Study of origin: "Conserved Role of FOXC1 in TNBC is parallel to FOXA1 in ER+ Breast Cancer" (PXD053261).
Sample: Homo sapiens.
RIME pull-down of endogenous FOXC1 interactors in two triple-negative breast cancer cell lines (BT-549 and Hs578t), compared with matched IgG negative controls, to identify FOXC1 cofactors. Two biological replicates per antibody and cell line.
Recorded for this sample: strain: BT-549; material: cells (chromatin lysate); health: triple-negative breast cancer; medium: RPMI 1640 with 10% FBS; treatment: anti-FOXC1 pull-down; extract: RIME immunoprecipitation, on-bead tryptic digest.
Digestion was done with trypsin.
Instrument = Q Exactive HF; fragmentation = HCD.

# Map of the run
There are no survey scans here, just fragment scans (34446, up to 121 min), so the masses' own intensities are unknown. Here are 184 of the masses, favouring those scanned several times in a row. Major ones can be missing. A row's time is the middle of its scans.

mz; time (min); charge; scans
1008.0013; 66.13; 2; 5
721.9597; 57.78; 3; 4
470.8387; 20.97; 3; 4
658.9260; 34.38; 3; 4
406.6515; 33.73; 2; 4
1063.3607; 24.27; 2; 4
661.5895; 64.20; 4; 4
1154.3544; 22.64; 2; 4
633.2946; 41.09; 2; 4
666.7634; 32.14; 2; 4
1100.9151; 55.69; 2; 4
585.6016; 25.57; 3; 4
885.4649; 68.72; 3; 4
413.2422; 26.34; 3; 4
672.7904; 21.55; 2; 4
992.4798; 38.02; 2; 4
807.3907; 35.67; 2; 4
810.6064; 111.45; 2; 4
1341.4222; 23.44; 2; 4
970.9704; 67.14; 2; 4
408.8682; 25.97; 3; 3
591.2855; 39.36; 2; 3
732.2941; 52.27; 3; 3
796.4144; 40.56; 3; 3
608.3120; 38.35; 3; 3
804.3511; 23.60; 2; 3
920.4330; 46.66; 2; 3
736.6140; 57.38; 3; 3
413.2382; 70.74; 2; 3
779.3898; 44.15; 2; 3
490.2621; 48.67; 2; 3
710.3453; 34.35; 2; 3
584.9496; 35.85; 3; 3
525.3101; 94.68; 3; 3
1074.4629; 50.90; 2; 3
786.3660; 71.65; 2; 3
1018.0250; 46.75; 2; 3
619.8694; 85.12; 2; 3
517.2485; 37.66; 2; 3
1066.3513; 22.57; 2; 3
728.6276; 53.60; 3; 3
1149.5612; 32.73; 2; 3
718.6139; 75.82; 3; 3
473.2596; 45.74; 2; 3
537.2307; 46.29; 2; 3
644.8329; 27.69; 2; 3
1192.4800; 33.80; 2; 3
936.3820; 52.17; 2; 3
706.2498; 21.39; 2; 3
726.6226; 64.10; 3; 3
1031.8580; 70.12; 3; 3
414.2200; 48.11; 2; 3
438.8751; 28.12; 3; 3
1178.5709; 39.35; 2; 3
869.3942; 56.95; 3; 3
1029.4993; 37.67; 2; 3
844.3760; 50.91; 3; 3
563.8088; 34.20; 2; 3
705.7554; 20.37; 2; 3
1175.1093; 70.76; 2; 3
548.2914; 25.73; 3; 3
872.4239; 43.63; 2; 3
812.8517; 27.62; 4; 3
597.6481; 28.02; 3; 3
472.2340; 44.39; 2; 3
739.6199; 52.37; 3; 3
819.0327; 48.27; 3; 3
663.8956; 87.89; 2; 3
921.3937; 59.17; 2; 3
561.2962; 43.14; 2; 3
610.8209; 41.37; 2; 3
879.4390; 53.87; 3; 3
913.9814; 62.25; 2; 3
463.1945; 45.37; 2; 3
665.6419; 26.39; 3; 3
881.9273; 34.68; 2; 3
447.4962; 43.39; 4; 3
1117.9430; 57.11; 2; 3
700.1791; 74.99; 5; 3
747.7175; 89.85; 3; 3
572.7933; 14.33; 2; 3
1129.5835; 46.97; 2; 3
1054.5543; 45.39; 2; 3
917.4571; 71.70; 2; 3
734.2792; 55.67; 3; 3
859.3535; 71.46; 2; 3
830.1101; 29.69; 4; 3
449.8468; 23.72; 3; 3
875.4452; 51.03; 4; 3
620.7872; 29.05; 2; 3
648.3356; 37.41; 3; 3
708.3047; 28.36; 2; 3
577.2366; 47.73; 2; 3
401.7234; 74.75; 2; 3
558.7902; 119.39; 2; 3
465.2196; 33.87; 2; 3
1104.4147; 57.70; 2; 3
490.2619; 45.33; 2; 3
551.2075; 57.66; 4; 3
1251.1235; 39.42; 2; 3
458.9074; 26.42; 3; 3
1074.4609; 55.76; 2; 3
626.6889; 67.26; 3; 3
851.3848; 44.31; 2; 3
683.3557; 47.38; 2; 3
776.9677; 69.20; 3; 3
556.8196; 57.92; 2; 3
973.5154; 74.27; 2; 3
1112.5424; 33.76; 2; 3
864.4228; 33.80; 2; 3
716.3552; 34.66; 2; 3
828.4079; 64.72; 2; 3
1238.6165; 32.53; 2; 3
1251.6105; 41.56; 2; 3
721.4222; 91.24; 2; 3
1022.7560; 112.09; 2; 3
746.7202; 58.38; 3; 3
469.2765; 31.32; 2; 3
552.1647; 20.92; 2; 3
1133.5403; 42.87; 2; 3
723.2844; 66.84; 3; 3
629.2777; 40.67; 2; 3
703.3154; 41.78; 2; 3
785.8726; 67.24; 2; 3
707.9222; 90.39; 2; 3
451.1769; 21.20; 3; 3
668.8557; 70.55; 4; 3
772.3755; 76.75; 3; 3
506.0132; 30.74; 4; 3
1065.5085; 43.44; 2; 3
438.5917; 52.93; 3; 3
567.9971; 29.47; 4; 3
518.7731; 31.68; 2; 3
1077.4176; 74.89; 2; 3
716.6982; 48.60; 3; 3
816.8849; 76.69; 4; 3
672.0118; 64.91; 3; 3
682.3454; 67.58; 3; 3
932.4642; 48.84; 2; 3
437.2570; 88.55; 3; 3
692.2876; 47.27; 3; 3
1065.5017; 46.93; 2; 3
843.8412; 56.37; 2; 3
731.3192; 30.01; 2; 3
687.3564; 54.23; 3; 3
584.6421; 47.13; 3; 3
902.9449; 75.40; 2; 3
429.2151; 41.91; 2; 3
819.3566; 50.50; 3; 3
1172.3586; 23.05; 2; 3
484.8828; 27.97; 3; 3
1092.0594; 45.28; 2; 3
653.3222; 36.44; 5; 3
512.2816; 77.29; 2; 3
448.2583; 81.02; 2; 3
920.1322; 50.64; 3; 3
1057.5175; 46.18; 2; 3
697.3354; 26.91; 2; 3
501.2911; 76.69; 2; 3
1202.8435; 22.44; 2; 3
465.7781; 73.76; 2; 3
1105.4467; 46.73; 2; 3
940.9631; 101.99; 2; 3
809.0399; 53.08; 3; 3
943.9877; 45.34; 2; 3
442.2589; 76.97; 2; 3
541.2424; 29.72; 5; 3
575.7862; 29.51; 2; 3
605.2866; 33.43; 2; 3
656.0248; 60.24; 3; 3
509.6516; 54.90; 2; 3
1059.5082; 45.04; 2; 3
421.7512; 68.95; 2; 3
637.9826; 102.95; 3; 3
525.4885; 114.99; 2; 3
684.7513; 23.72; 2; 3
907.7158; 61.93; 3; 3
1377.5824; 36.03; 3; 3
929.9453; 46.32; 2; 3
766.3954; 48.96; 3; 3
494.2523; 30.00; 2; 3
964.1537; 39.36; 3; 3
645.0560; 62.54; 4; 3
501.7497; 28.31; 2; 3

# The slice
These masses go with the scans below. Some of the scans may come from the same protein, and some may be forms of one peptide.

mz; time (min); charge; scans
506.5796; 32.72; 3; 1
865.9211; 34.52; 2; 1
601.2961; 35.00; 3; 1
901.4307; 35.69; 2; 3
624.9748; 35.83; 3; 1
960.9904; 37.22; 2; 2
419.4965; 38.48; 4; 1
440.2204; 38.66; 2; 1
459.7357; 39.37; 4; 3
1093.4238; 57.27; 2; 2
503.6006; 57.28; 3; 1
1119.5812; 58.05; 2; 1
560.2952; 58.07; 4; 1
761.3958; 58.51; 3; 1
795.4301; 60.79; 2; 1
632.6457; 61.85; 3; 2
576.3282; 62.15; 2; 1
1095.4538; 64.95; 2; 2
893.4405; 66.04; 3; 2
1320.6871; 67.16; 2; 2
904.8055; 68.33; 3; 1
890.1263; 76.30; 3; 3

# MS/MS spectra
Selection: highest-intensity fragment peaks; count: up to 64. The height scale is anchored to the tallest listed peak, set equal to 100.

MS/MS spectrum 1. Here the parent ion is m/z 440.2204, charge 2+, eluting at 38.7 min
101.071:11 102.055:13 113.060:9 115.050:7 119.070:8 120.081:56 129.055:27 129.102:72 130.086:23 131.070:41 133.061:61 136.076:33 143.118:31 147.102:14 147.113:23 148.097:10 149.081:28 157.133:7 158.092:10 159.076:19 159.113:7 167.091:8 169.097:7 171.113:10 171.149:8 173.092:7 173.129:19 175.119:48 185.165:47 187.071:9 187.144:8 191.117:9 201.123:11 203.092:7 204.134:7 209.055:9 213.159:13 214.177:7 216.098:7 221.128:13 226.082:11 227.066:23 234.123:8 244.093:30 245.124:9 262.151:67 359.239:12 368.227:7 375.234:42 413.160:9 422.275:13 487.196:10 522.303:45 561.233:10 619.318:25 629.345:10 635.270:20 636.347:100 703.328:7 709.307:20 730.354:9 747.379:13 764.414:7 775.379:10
Interpretation: DQNFLSR [99%]
Assigned peaks: 636.347 (y5), 262.151 (y2), 120.081 (Imm-F), 175.119 (y1), 522.303 (y4), 375.234 (y3), 244.093 (b2), 619.318 (y5-NH3), 227.066 (b2-NH3), 747.379 (y6-NH3), 226.082 (b2-H2O), 101.071 (Imm-Q), 158.092 (y1-NH3), 487.196 (b4-H2O), 245.124 (y2-NH3), 216.098 (a2)

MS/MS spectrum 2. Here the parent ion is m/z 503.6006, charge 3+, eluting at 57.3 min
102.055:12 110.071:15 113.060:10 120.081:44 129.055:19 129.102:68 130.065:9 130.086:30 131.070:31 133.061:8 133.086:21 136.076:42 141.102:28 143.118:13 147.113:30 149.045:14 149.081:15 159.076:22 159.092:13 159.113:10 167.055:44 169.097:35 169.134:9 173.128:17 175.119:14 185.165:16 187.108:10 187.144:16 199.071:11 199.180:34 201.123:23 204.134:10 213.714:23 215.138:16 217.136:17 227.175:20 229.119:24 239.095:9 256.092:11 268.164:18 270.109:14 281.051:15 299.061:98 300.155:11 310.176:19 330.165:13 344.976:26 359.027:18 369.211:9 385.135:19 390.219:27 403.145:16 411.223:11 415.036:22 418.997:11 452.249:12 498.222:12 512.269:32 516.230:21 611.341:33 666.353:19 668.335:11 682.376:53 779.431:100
Interpretation: IDASELTPAVTTYK [99%]
Assigned peaks: 779.431 (y7), 129.102 (y1-H2O), 682.376 (y6), 136.076 (Imm-Y), 611.341 (y5), 512.269 (y4), 147.113 (y1), 130.086 (y1-NH3), 390.219 (y7^2+), 229.119 (b2), 201.123 (a2), 516.230 (b5), 310.176 (y2), 268.164 (internal PAV), 403.145 (internal DASE), 330.165 (internal SEL), 498.222 (b5-H2O), 102.055 (Imm-E), 300.155 (b3), 411.223 (y3), 369.211 (internal TPAV)

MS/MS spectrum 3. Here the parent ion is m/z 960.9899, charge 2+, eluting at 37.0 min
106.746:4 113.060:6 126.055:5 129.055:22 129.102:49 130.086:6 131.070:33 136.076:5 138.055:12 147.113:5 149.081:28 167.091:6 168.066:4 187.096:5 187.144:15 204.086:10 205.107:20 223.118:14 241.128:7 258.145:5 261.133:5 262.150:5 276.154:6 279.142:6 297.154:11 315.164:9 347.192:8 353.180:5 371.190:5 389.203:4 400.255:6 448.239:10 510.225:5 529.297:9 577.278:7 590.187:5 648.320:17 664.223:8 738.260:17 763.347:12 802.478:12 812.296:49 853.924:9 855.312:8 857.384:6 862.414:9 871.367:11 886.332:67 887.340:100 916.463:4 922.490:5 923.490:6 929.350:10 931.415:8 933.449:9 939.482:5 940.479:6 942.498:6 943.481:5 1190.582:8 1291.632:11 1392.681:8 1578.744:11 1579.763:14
Interpretation: TLKGETTTK[Formyl]AVDAETAEK [70%]; or TLKGETTT[Formyl]KAVDAETAEK [20%]
Assigned peaks for the leading candidate: 129.102 (y1-H2O), 648.320 (y6), 187.144 (a2), 763.347 (y7), 1291.632 (y12), 297.154 (internal KGE-H2O), 1578.744 (y15), 448.239 (y4), 529.297 (b5), 853.924 (y16^2+), 933.449 (y9), 315.164 (internal KGE), 862.414 (y8), 1392.681 (y13), 1190.582 (y11), 347.192 (y3), 577.278 (y5), 276.154 (y2), 400.255 (b4), 130.086 (y1-NH3), 258.145 (y2-H2O), 147.113 (y1)

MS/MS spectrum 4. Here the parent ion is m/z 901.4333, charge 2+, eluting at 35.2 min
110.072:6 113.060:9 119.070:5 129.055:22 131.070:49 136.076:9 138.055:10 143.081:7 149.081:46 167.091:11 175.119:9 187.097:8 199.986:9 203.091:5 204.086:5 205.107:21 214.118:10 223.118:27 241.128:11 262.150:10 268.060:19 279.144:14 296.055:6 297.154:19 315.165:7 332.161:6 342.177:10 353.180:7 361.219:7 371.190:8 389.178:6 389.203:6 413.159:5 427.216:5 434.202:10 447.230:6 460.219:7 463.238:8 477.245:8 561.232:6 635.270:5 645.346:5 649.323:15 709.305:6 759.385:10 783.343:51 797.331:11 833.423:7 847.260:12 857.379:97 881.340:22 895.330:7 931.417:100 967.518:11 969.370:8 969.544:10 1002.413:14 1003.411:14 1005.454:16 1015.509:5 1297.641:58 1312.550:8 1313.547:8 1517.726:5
Interpretation: AAAAGYPGQQQNFHSVR [99%]
Assigned peaks: 1297.641 (y11), 649.323 (y11^2+), 214.118 (b3), 759.385 (y6), 342.177 (b5), 136.076 (Imm-Y), 175.119 (y1), 361.219 (y3), 143.081 (b2), 110.072 (Imm-H), 1517.726 (y13), 645.346 (y5), 1015.509 (y8)

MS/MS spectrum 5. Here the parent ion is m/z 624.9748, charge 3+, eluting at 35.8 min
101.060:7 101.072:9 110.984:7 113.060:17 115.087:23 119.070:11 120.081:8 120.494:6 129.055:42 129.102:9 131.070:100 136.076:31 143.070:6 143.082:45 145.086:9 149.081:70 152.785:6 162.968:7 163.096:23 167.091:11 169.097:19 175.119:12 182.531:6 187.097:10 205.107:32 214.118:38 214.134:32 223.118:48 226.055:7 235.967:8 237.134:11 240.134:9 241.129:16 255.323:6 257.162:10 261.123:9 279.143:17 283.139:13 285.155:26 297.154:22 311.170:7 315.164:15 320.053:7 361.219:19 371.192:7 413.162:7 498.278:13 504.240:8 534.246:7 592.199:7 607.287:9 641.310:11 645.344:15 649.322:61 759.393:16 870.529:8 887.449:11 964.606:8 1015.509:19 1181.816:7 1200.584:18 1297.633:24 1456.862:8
Relative to scan 4, this peptide measures about 71.05 Da heavier. Recurring here: that scan's b3, y1, y3, y5, y6, y8, y11 and y11^2+.
Interpretation: AAAAAGYPGQQQNFHSVR [99%]
Assigned peaks: 649.322 (y11^2+), 143.082 (b2), 214.118 (b3), 136.076 (Imm-Y), 285.155 (b4), 1297.633 (y11), 115.087 (a2), 1015.509 (y8), 361.219 (y3), 1200.584 (y10), 241.129 (y4-NH3^2+), 759.393 (y6), 645.344 (y5), 498.278 (y4), 283.139 (internal PGQ), 175.119 (y1), 887.449 (y7), 257.162 (y2-NH3), 101.072 (Imm-Q), 120.081 (Imm-F), 371.192 (y6-H2O^2+)

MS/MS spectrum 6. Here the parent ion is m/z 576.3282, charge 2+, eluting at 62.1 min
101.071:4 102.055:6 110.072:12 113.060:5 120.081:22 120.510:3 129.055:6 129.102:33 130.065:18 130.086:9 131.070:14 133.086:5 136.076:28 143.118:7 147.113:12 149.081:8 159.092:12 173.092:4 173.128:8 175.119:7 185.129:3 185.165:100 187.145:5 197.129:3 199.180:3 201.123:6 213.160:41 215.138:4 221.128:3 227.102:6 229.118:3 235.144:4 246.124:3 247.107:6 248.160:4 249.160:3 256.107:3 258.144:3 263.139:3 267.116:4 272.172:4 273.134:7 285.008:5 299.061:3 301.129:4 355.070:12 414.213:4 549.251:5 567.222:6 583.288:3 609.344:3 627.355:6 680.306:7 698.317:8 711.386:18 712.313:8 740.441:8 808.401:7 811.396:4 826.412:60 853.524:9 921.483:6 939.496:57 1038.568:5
Interpretation: LVIKQEYMK [98%]
Assigned peaks: 185.165 (a2), 826.412 (y6), 939.496 (y7), 213.160 (b2), 129.102 (y1-H2O), 136.076 (Imm-Y), 147.113 (y1), 130.086 (y1-NH3), 698.317 (y5), 808.401 (y6-H2O), 680.306 (y5-H2O), 102.055 (Imm-E), 921.483 (y7-H2O), 1038.568 (y8), 101.071 (Imm-Q)

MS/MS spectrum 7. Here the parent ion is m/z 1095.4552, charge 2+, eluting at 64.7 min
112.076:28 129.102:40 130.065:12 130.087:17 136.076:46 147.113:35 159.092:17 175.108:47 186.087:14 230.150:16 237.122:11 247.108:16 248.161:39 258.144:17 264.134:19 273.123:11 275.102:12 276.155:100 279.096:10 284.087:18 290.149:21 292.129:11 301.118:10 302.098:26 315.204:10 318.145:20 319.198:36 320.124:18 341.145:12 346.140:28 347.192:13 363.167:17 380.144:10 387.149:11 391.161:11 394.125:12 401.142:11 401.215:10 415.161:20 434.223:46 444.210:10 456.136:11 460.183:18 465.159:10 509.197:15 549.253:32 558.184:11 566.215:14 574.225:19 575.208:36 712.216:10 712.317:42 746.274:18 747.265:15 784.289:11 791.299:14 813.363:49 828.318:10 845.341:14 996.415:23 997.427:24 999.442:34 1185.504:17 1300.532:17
Interpretation: not identified

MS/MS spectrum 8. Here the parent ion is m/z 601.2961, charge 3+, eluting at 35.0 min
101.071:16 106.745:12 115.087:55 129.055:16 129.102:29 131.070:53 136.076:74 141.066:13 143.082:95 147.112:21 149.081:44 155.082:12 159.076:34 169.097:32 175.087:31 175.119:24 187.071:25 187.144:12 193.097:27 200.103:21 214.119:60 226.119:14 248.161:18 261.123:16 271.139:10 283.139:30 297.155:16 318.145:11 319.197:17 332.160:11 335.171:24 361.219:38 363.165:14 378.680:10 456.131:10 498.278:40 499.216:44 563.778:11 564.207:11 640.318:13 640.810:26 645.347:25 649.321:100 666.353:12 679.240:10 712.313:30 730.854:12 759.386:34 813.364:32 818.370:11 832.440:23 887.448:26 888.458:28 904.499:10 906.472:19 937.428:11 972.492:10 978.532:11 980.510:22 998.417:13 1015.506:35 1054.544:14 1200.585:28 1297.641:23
Same neutral mass as scan 4, at another charge and at about the same time. Shared peaks include scan 4's b3, y1, y3, y5, y6, y8, y11 and y11^2+.
Interpretation: AAAAGYPGQQQNFHSVR [99%]
Assigned peaks: 649.321 (y11^2+), 143.082 (b2), 136.076 (Imm-Y), 214.119 (b3), 115.087 (a2), 498.278 (y4), 361.219 (y3), 1015.506 (y8), 759.386 (y6), 283.139 (internal PGQ), 1200.585 (y10), 888.458 (y7 iso1), 640.810 (y11-NH3^2+), 887.448 (y7), 645.347 (y5), 175.119 (y1), 1297.641 (y11), 200.103 (internal AAG), 101.071 (Imm-Q), 261.123 (internal YP), 363.165 (internal AAGY), 640.318 (y11-H2O^2+), 155.082 (internal PG), 730.854 (y12^2+), 563.778 (y9-NH3^2+), 318.145 (internal GYP), 271.139 (internal AAAG)

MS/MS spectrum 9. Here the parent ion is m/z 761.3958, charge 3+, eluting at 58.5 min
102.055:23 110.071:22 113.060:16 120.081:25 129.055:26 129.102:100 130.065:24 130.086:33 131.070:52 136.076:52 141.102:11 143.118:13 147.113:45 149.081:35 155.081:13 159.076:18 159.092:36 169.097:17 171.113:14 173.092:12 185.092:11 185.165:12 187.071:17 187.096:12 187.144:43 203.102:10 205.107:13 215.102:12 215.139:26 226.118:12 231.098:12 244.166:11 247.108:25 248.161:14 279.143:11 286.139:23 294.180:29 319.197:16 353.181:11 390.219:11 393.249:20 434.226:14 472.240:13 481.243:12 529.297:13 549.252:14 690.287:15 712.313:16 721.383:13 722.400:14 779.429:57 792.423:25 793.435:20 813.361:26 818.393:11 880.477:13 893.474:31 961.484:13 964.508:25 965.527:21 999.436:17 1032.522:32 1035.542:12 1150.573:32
Interpretation: TLKGETTTEAVDAATAEK[Lactyl]VFK [75%]
Assigned peaks: 129.102 (y1-H2O), 147.113 (y1), 187.144 (a2), 130.086 (y1-NH3), 1032.522 (b10), 294.180 (y2), 215.139 (b2), 120.081 (Imm-F), 102.055 (Imm-E), 286.139 (internal AVD), 965.527 (y8), 393.249 (y3), 793.435 (y6), 722.400 (y5), 472.240 (b9-H2O^2+), 529.297 (b5), 961.484 (b9), 481.243 (b9^2+)

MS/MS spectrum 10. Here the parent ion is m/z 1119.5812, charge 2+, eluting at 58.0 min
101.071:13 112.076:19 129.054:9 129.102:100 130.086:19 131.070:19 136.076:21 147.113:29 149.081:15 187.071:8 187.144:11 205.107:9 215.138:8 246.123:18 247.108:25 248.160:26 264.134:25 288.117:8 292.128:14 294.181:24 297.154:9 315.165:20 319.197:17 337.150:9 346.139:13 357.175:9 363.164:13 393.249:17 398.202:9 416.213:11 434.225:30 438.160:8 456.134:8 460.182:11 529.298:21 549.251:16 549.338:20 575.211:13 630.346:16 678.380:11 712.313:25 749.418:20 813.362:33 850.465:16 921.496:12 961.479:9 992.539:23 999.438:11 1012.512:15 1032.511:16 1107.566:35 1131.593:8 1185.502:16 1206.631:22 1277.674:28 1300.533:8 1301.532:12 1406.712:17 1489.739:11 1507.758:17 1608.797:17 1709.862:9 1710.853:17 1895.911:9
Interpretation: TLKGETTTEAVDAATAEK[Formyl]VFK [90%]
Assigned peaks: 129.102 (y1-H2O), 1107.566 (y10), 147.113 (y1), 1277.674 (y12), 294.181 (y2), 992.539 (y9), 1206.631 (y11), 529.298 (b5), 315.165 (internal KGE), 549.338 (y4), 749.418 (y6), 130.086 (y1-NH3), 1608.797 (y15), 1710.853 (y16 iso1), 1507.758 (y14), 1406.712 (y13), 393.249 (y3), 850.465 (y7), 630.346 (b6), 1032.511 (b10), 1012.512 (y19^2+), 921.496 (y8), 187.144 (a2), 416.213 (internal KGET), 1489.739 (b15), 678.380 (y5), 357.175 (internal AEK[Formyl]), 1895.911 (y18), 297.154 (internal KGE-H2O), 961.479 (b9), 1709.862 (y16), 187.071 (internal GE), 215.138 (b2), 1131.593 (b11), 288.117 (internal GET)

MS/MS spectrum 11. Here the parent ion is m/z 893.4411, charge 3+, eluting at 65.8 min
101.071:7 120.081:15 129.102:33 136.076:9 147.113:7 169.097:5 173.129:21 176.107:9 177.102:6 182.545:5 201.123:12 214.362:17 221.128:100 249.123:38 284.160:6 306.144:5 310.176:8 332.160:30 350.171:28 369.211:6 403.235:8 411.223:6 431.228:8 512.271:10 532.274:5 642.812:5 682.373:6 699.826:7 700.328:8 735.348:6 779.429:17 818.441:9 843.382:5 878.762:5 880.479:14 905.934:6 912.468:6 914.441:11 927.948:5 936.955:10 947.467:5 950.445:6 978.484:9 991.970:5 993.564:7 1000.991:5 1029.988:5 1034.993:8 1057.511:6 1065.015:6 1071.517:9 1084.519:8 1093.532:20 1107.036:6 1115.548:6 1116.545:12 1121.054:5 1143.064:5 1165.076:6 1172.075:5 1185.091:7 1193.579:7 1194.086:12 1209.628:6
Compared with scan 2, this peptide measures about 1169.52 Da heavier. Shared peaks include scan 2's y1, y2, y3, y4, y6 and y7.
Interpretation: TFTVTEKPEVIDASELTPAVTTYK with a calcium ion in place of two protons (+37.947 Da) (unlocalised) [90%]
Assigned peaks: 221.128 (a2), 249.123 (b2), 129.102 (y1-H2O), 332.160 (b3-H2O), 350.171 (b3), 173.129 (internal TV-CO), 779.429 (y7), 120.081 (Imm-F), 880.479 (y8), 201.123 (internal TV), 512.271 (y4), 136.076 (Imm-Y), 700.328 (b12^2+ iso1), 310.176 (y2), 431.228 (b4-H2O), 699.826 (b12^2+), 147.113 (y1), 993.564 (y9), 735.348 (b13^2+), 1065.015 (y19^2+), 1165.076 (y21^2+), 1209.628 (y11), 682.373 (y6), 1115.548 (y20^2+), 1107.036 (y20-NH3^2+), 950.445 (b17^2+), 411.223 (y3), 369.211 (internal TPAV), 169.097 (internal PA), 843.382 (b15^2+), 532.274 (b5-H2O)

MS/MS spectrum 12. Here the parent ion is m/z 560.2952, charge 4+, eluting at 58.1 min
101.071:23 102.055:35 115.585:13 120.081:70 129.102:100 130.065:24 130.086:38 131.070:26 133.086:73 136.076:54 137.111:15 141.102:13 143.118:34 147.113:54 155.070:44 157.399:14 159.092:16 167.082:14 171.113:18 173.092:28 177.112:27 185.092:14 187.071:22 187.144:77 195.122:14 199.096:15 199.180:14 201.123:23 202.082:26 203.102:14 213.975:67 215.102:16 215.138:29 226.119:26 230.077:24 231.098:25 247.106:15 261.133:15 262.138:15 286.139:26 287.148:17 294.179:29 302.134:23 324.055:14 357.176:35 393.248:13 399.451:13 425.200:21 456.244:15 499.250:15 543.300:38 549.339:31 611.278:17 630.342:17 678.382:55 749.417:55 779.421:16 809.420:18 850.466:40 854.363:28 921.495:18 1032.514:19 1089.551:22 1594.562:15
The same neutral mass as scan 10, at another charge and at about the same time. The peaks in common include that scan's y1, y2, y3, y4, y5, y6, y7 and y8.
Interpretation: TLKGETTTEAVDAATAEK[Formyl]VFK [90%]
Assigned peaks: 129.102 (y1-H2O), 187.144 (a2), 120.081 (Imm-F), 749.417 (y6), 678.382 (y5), 147.113 (y1), 850.466 (y7), 130.086 (y1-NH3), 357.176 (internal AEK[Formyl]), 102.055 (Imm-E), 549.339 (y4), 215.138 (b2), 294.179 (y2), 286.139 (internal AVD), 302.134 (internal TEA), 1089.551 (y10-H2O), 1032.514 (b10), 921.495 (y8), 630.342 (b6), 456.244 (internal AEK[Formyl]V), 393.248 (y3)

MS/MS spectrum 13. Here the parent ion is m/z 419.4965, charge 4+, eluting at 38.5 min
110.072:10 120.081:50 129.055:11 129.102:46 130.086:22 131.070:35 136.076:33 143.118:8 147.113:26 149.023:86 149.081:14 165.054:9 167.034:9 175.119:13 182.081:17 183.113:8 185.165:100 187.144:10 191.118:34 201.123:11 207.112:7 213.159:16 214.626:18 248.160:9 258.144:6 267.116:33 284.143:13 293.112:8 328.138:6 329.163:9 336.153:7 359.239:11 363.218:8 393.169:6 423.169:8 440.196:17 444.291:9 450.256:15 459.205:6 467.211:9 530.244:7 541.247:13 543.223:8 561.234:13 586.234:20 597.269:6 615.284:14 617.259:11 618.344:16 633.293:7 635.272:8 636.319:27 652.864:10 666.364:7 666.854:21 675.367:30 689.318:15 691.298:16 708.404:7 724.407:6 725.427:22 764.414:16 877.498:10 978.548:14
Interpretation: LVINGK[Lactyl]TLKGETTTK [70%]
Assigned peaks: 185.165 (a2), 129.102 (y1-H2O), 675.367 (y12^2+), 636.319 (y6), 147.113 (y1), 130.086 (y1-NH3), 666.854 (y12-NH3^2+), 213.159 (b2), 618.344 (y11^2+), 764.414 (y7), 450.256 (y4), 978.548 (y9), 877.498 (y8), 248.160 (y2), 666.364 (y12-H2O^2+)

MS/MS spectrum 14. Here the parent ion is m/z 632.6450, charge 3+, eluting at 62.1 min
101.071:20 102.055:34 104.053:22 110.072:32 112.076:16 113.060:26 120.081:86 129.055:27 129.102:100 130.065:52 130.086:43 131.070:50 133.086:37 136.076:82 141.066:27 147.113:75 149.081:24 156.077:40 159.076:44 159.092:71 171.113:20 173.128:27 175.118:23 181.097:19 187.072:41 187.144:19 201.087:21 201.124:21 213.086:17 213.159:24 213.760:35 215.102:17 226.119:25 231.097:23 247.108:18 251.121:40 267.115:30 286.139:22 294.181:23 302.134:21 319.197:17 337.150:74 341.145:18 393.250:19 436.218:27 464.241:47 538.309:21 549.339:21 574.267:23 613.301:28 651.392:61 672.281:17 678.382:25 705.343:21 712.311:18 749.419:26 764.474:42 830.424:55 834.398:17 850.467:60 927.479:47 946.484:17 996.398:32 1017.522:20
Interpretation: GETTTEAVDAATAEK[Formyl]VFK [40%]
Assigned peaks: 129.102 (y1-H2O), 120.081 (Imm-F), 147.113 (y1), 850.467 (y7), 159.076 (a2), 130.086 (y1-NH3), 187.072 (b2), 102.055 (Imm-E), 749.419 (y6), 678.382 (y5), 294.181 (y2), 286.139 (internal AVD), 302.134 (internal TEA), 549.339 (y4), 393.250 (y3), 672.281 (b7-H2O)

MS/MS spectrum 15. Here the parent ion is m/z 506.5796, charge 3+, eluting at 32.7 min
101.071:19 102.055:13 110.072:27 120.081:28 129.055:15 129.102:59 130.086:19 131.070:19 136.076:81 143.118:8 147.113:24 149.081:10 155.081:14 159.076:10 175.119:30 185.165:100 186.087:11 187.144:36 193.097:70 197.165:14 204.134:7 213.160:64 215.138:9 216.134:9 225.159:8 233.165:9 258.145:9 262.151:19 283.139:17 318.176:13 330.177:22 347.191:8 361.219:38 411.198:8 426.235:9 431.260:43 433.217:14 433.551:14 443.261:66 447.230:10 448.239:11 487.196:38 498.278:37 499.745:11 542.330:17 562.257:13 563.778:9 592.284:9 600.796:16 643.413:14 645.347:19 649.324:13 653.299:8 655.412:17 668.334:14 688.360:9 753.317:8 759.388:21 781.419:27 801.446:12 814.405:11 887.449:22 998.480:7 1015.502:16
Compared with scan 4, the neutral mass is about 284.14 Da lighter. Recurring here: that scan's y1, y3, y5, y6, y8 and y11^2+.
Interpretation: GYPGQQQNFHSVR [99%]
Assigned peaks: 136.076 (Imm-Y), 193.097 (a2), 361.219 (y3), 498.278 (y4), 175.119 (y1), 120.081 (Imm-F), 110.072 (Imm-H), 887.449 (y7), 759.388 (y6), 101.071 (Imm-Q), 645.347 (y5), 283.139 (internal PGQ), 600.796 (y10^2+), 1015.502 (y8), 433.551 (y11^3+ iso1), 433.217 (y11^3+), 649.324 (y11^2+), 499.745 (y8-NH3^2+), 592.284 (y10-NH3^2+), 563.778 (y9-NH3^2+), 653.299 (internal PGQQQN), 411.198 (internal PGQQ), 998.480 (y8-NH3)

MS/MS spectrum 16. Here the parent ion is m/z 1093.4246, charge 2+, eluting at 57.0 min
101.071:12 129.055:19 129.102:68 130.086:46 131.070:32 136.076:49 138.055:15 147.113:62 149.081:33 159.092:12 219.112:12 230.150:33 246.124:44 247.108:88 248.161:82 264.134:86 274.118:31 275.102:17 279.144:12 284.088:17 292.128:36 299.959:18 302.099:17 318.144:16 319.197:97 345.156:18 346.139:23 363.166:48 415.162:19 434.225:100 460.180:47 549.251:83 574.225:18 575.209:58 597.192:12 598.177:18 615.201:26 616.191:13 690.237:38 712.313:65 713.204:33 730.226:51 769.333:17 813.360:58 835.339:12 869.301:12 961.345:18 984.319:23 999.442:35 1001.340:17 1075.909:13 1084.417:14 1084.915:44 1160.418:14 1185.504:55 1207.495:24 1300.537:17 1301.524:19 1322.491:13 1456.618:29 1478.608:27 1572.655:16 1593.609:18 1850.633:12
Interpretation: QYANDNGVDGEWTYDDATK, carrying an aluminium ion in place of three protons (+23.958 Da) at an undetermined site [90%]
Assigned peaks: 434.225 (y4), 319.197 (y3), 264.134 (a2), 549.251 (y5), 248.161 (y2), 129.102 (y1-H2O), 712.313 (y6), 147.113 (y1), 813.360 (y7), 1185.504 (y10), 136.076 (Imm-Y), 363.166 (b3), 460.180 (b4-NH3), 130.086 (y1-NH3), 1084.915 (precursor-NH3^2+), 292.128 (b2), 999.442 (y8), 713.204 (b6-NH3), 230.150 (y2-H2O), 274.118 (b2-H2O), 1456.618 (y13), 984.319 (b9-NH3), 346.139 (b3-NH3), 345.156 (b3-H2O), 598.177 (b5-H2O), 302.099 (internal DGE), 275.102 (b2-NH3), 284.088 (internal DGE-H2O), 1300.537 (y11), 1084.417 (precursor-H2O^2+), 616.191 (b5), 159.092 (Imm-W), 1850.633 (b16-NH3), 101.071 (a1), 869.301 (b8-NH3)

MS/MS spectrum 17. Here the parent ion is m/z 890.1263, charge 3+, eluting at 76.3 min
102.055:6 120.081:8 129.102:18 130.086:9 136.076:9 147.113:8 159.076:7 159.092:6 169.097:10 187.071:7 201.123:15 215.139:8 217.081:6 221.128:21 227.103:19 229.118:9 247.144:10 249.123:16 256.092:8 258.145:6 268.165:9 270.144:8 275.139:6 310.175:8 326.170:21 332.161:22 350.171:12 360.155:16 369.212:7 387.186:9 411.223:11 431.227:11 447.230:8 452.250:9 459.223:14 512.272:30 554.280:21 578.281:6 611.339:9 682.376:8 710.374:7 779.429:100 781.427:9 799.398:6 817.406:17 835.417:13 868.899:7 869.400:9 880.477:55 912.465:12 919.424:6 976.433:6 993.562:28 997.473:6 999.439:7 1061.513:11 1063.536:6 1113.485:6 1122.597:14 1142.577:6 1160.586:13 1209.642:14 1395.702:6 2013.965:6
Compared with scan 11, this peptide measures about 9.94 Da lighter. Shared peaks include that scan's y2, y3, y4, y6, y7, y8, y9 and y11.
Interpretation: TFTVTEK[Formyl]PEVIDASELTPAVTTYK [85%]
Assigned peaks: 779.429 (y7), 880.477 (y8), 512.272 (y4), 993.562 (y9), 332.161 (b3-H2O), 221.128 (a2), 326.170 (internal PEV), 554.280 (internal PEVID), 227.103 (internal PE), 129.102 (y1-H2O), 817.406 (b7-H2O), 249.123 (b2), 201.123 (internal TV), 1122.597 (y10), 1209.642 (y11), 1160.586 (b10), 835.417 (b7), 350.171 (b3), 431.227 (b4-H2O), 411.223 (y3), 1061.513 (b9), 169.097 (internal PA), 136.076 (Imm-Y), 611.339 (y5), 268.165 (internal PAV), 229.118 (internal EV), 387.186 (internal TEK[Formyl]), 130.086 (y1-NH3), 215.139 (internal LT), 310.175 (y2), 147.113 (y1), 120.081 (Imm-F), 682.376 (y6), 270.144 (internal TPA), 369.212 (internal TPAV), 187.071 (internal DA), 159.076 (internal AS), 1142.577 (b10-H2O), 217.081 (internal SE), 1395.702 (y13), 102.055 (Imm-E)

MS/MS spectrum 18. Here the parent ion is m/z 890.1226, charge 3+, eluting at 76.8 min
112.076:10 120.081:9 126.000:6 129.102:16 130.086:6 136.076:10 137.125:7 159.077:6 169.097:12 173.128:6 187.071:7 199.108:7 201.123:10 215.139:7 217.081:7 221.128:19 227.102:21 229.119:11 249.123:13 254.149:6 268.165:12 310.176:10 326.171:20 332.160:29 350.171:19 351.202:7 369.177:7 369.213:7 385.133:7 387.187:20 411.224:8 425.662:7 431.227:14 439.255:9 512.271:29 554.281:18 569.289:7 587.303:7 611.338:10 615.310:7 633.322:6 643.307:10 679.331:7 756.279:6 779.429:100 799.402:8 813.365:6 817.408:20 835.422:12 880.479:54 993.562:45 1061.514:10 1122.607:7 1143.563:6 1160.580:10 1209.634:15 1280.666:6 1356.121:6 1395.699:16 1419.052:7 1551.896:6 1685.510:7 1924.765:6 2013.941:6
Same precursor as scan 17. The peaks in common include scan 17's y4, y5, y7, y8, y9, y10, y11 and y13.
Interpretation: TFTVTEK[Formyl]PEVIDASELTPAVTTYK [90%]
Assigned peaks: 779.429 (y7), 880.479 (y8), 993.562 (y9), 512.271 (y4), 332.160 (b3-H2O), 227.102 (internal PE), 817.408 (b7-H2O), 387.187 (internal TEK[Formyl]), 326.171 (internal PEV), 221.128 (a2), 350.171 (b3), 554.281 (internal PEVID), 129.102 (y1-H2O), 1395.699 (y13), 1209.634 (y11), 431.227 (b4-H2O), 249.123 (b2), 169.097 (internal PA), 268.165 (internal PAV), 835.422 (b7), 229.119 (internal EV), 310.176 (y2), 1160.580 (b10), 1061.514 (b9), 136.076 (Imm-Y), 201.123 (internal TV), 611.338 (y5), 439.255 (internal PEVI), 120.081 (Imm-F), 411.224 (y3), 215.139 (internal LT), 369.177 (internal TEK[Formyl]-H2O), 187.071 (internal DA), 217.081 (internal SE), 199.108 (internal TP), 369.213 (internal TPAV), 1122.607 (y10), 679.331 (b6), 1143.563 (b10-NH3), 1280.666 (y12), 633.322 (internal PAVTTY), 254.149 (internal K[Formyl]P), 159.077 (internal AS), 173.128 (internal TV-CO), 130.086 (y1-NH3)

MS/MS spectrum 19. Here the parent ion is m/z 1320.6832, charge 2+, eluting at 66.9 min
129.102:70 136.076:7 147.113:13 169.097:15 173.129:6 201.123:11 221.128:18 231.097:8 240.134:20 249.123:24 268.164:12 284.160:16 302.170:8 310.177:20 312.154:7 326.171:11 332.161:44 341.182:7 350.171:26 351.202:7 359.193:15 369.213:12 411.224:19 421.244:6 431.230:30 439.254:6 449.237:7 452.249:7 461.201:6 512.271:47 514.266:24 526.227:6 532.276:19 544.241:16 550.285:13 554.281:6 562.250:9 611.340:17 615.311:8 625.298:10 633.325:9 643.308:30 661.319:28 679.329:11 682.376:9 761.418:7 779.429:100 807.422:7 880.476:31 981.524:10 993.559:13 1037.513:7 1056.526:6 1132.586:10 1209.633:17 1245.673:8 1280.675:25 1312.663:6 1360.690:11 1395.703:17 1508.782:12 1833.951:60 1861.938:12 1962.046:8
Against scan 18, the neutral mass is about 27.99 Da lighter. Shared peaks include scan 18's y4, y5, y7, y8, y9, y11, y12 and y13. Moved by the same mass: scan 18's b7 to 807.422, b10 to 1132.586.
Interpretation: TFTVTEKPEVIDASELTPAVTTYK [99%]
Assigned peaks: 779.429 (y7), 129.102 (y1-H2O), 1833.951 (y17), 512.271 (y4), 332.161 (b3-H2O), 880.476 (y8), 431.230 (b4-H2O), 661.319 (b6-H2O), 350.171 (b3), 1280.675 (y12), 249.123 (b2), 310.177 (y2), 532.276 (b5-H2O), 411.224 (y3), 221.128 (a2), 611.340 (y5), 1209.633 (y11), 1395.703 (y13), 284.160 (internal TVT-H2O), 169.097 (internal PA), 359.193 (internal TEK), 993.559 (y9), 147.113 (y1), 550.285 (b5), 1508.782 (y14), 369.213 (internal TPAV), 268.164 (internal PAV), 1861.938 (b17), 201.123 (internal TV), 326.171 (internal PEV), 1360.690 (b12), 679.329 (b6), 1132.586 (b10), 981.524 (y18^2+), 633.325 (internal PAVTTY), 682.376 (y6), 1245.673 (b11), 1962.046 (y18), 231.097 (internal TE), 302.170 (internal TVT), 449.237 (b4), 761.418 (y7-H2O), 807.422 (b7), 136.076 (Imm-Y), 341.182 (internal TEK-H2O), 554.281 (internal PEVID), 439.254 (internal PEVI), 173.129 (internal TV-CO), 421.244 (a4)

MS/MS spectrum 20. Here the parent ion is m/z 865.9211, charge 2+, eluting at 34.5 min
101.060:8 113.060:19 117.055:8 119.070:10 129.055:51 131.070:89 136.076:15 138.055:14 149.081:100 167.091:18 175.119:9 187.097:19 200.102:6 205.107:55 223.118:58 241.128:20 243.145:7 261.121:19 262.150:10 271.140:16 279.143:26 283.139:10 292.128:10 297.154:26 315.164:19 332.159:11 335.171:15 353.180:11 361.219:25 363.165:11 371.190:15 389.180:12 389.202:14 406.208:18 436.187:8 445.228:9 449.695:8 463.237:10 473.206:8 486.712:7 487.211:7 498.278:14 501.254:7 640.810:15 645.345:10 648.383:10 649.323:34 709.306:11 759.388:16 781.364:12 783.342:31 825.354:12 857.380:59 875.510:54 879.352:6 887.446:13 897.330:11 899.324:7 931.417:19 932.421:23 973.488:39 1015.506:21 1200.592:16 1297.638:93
Against scan 4, the neutral mass is about 71.02 Da lighter. Recurring here: scan 4's y1, y3, y5, y6, y8, y11 and y11^2+.
Interpretation: AAAGYPGQQQNFHSVR [99%]
Assigned peaks: 1297.638 (y11), 649.323 (y11^2+), 361.219 (y3), 1015.506 (y8), 759.388 (y6), 271.140 (b4), 1200.592 (y10), 640.810 (y11-NH3^2+), 136.076 (Imm-Y), 498.278 (y4), 887.446 (y7), 389.180 (internal AGYP), 363.165 (internal AAGY), 283.139 (internal PGQ), 292.128 (internal AGY), 645.345 (y5), 175.119 (y1), 243.145 (a4), 200.102 (internal AAG)

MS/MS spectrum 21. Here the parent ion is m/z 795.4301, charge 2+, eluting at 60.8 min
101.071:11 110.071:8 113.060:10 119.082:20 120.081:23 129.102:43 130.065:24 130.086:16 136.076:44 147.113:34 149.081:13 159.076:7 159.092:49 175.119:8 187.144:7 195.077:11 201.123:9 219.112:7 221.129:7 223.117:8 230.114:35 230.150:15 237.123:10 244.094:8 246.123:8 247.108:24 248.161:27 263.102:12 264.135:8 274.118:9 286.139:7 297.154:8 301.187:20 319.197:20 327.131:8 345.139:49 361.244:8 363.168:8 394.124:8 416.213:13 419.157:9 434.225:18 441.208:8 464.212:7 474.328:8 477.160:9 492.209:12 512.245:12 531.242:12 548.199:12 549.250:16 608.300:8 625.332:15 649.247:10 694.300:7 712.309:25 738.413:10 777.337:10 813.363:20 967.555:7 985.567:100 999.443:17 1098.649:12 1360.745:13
Interpretation: TQDFLPTNQALLTK [99%]
Assigned peaks: 985.567 (y9), 345.139 (b3), 129.102 (y1-H2O), 230.114 (b2), 147.113 (y1), 248.161 (y2), 120.081 (Imm-F), 130.086 (y1-NH3), 230.150 (y2-H2O), 625.332 (internal PTNQAL), 1360.745 (y12), 1098.649 (y10), 492.209 (b4), 512.245 (internal PTNQA), 101.071 (Imm-Q), 327.131 (b3-H2O), 474.328 (y4), 441.208 (internal PTNQ), 361.244 (y3), 464.212 (a4), 967.555 (y9-H2O)

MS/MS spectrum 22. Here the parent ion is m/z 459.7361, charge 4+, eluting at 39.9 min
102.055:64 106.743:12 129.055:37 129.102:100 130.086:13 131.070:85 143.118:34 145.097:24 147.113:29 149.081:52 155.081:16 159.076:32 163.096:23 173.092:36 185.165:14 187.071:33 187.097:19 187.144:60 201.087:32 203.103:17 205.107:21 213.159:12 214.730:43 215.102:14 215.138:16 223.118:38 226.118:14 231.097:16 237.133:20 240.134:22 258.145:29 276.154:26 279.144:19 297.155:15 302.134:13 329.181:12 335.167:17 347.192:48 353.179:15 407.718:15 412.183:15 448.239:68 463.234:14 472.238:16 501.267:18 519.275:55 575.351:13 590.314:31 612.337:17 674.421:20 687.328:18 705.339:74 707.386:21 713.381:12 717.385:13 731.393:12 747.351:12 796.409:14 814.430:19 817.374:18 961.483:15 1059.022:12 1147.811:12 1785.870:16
Against scan 10, the neutral mass is about 402.23 Da lighter. The peaks in common include that scan's b2, b9 and y1. Shifted by that mass: that scan's y5 to 276.154 (y2 here), y6 to 347.192 (y3 here), y7 to 448.239 (y4 here), y8 to 519.275 (y5 here), y9 to 590.314 (y6 here).
Interpretation: TLKGETTTEAVDAATAEK [99%]
Assigned peaks: 129.102 (y1-H2O), 705.339 (y7), 448.239 (y4), 102.055 (Imm-E), 187.144 (a2), 519.275 (y5), 347.192 (y3), 590.314 (y6), 258.145 (y2-H2O), 147.113 (y1), 276.154 (y2), 814.430 (b8-H2O), 687.328 (y7-H2O), 501.267 (y5-H2O), 612.337 (b6-H2O), 472.238 (b9-H2O^2+), 215.138 (b2), 961.483 (b9), 407.718 (b8-H2O^2+), 130.086 (y1-NH3), 302.134 (internal TEA), 713.381 (b7-H2O), 747.351 (y15^2+), 329.181 (y3-H2O), 731.393 (b7)

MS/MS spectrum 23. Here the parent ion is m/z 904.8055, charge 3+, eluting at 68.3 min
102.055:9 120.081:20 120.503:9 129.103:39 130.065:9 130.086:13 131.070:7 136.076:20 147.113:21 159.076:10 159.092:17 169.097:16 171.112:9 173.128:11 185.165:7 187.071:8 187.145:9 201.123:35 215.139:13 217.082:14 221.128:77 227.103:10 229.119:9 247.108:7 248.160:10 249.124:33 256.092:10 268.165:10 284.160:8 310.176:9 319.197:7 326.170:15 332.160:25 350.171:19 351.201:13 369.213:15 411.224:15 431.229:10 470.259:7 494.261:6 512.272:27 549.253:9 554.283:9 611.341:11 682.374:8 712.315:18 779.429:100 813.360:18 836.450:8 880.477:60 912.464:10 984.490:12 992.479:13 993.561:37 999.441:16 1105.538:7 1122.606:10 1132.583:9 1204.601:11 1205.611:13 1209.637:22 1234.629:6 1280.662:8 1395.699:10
Compared with scan 19, the neutral mass is about 72.04 Da heavier. Shared peaks include that scan's y5, y6, y7, y8, y9, y11, y12 and y13.
Interpretation: TFTVTEK[Lactyl]PEVIDASELTPAVTTYK [60%]
Assigned peaks: 779.429 (y7), 221.128 (a2), 880.477 (y8), 129.103 (y1-H2O), 993.561 (y9), 201.123 (internal TV), 249.124 (b2), 512.272 (y4), 332.160 (b3-H2O), 1209.637 (y11), 147.113 (y1), 120.081 (Imm-F), 136.076 (Imm-Y), 350.171 (b3), 169.097 (internal PA), 369.213 (internal TPAV), 411.224 (y3), 326.170 (internal PEV), 217.082 (internal SE), 215.139 (internal LT), 1205.611 (b10 iso1), 130.086 (y1-NH3), 173.128 (internal TV-CO), 611.341 (y5), 1204.601 (b10), 227.103 (internal PE), 159.076 (internal AS), 1122.606 (y10), 1395.699 (y13), 268.165 (internal PAV), 431.229 (b4-H2O), 554.283 (internal PEVID), 171.112 (internal AV), 187.145 (internal LT-CO), 229.119 (internal EV), 1132.583 (y20^2+), 310.176 (y2), 102.055 (Imm-E), 682.374 (y6), 187.071 (internal DA), 1280.662 (y12), 1105.538 (b9), 470.259 (internal PAVTT), 494.261 (y4-H2O)

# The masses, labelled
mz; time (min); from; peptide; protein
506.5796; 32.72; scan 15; GYPGQQQNFHSVR; FOXC1
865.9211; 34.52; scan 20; AAAGYPGQQQNFHSVR; FOXC1
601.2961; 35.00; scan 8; AAAAGYPGQQQNFHSVR; FOXC1
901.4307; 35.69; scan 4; AAAAGYPGQQQNFHSVR; FOXC1
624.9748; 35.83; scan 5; AAAAAGYPGQQQNFHSVR; FOXC1
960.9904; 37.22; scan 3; TLKGETTTK[Formyl]AVDAETAEK (site uncertain); spg of Streptococcus sp., a contaminant
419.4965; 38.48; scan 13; LVINGK[Lactyl]TLKGETTTK (uncertain); spg of Streptococcus sp., a contaminant, if the peptide is right
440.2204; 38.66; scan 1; DQNFLSR; CCDC15
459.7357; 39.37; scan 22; TLKGETTTEAVDAATAEK; spg of Streptococcus sp., a contaminant
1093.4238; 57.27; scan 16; QYANDNGVDGEWTYDDATK + an aluminium ion in place of three protons (+23.958 Da) (site open); spg of Streptococcus sp., a contaminant
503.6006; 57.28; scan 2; IDASELTPAVTTYK; spg of Streptococcus sp., a contaminant
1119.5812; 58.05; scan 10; TLKGETTTEAVDAATAEK[Formyl]VFK; spg of Streptococcus sp., a contaminant
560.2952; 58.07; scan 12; TLKGETTTEAVDAATAEK[Formyl]VFK; spg of Streptococcus sp., a contaminant
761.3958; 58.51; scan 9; TLKGETTTEAVDAATAEK[Lactyl]VFK (uncertain); spg of Streptococcus sp., a contaminant, if the peptide is right
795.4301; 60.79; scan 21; TQDFLPTNQALLTK; CCDC15
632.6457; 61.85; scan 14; GETTTEAVDAATAEK[Formyl]VFK (only a guess); spg of Streptococcus sp., a contaminant, if the peptide is right
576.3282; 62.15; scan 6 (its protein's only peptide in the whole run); LVIKQEYMK; TOGARAM1 (rests on one peptide)
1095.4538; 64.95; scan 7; unlabelled; -
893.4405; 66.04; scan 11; TFTVTEKPEVIDASELTPAVTTYK and a calcium ion in place of two protons (+37.947 Da), position not fixed by the fragments; spg of Streptococcus sp., a contaminant
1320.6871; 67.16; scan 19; TFTVTEKPEVIDASELTPAVTTYK; spg of Streptococcus sp., a contaminant
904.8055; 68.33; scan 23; TFTVTEK[Lactyl]PEVIDASELTPAVTTYK (uncertain); spg of Streptococcus sp., a contaminant, if the peptide is right
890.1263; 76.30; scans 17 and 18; TFTVTEK[Formyl]PEVIDASELTPAVTTYK; spg of Streptococcus sp., a contaminant

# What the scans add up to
- Scans 1 and 21: 2 peptides of Coiled-coil domain-containing protein 15 (CCDC15, Q0P6D6). These scans cover residues 409-422 and 476-482 of its 951 residues.
- Scans 2, 3, 10, 11, 12, 16, 17, 18, 19 and 22: 6 peptides of Immunoglobulin G-binding protein G (spg, P06654, Streptococcus sp.), a common contaminant. These scans cover residues 237-300 and 307-324 of its 448 residues. Scans 9, 13, 14 and 23 may belong here too.
- Scans 4, 5, 8, 15 and 20: 4 peptides of Forkhead box protein C1 (FOXC1, Q12948). These scans cover residues 491-508 of its 553 residues.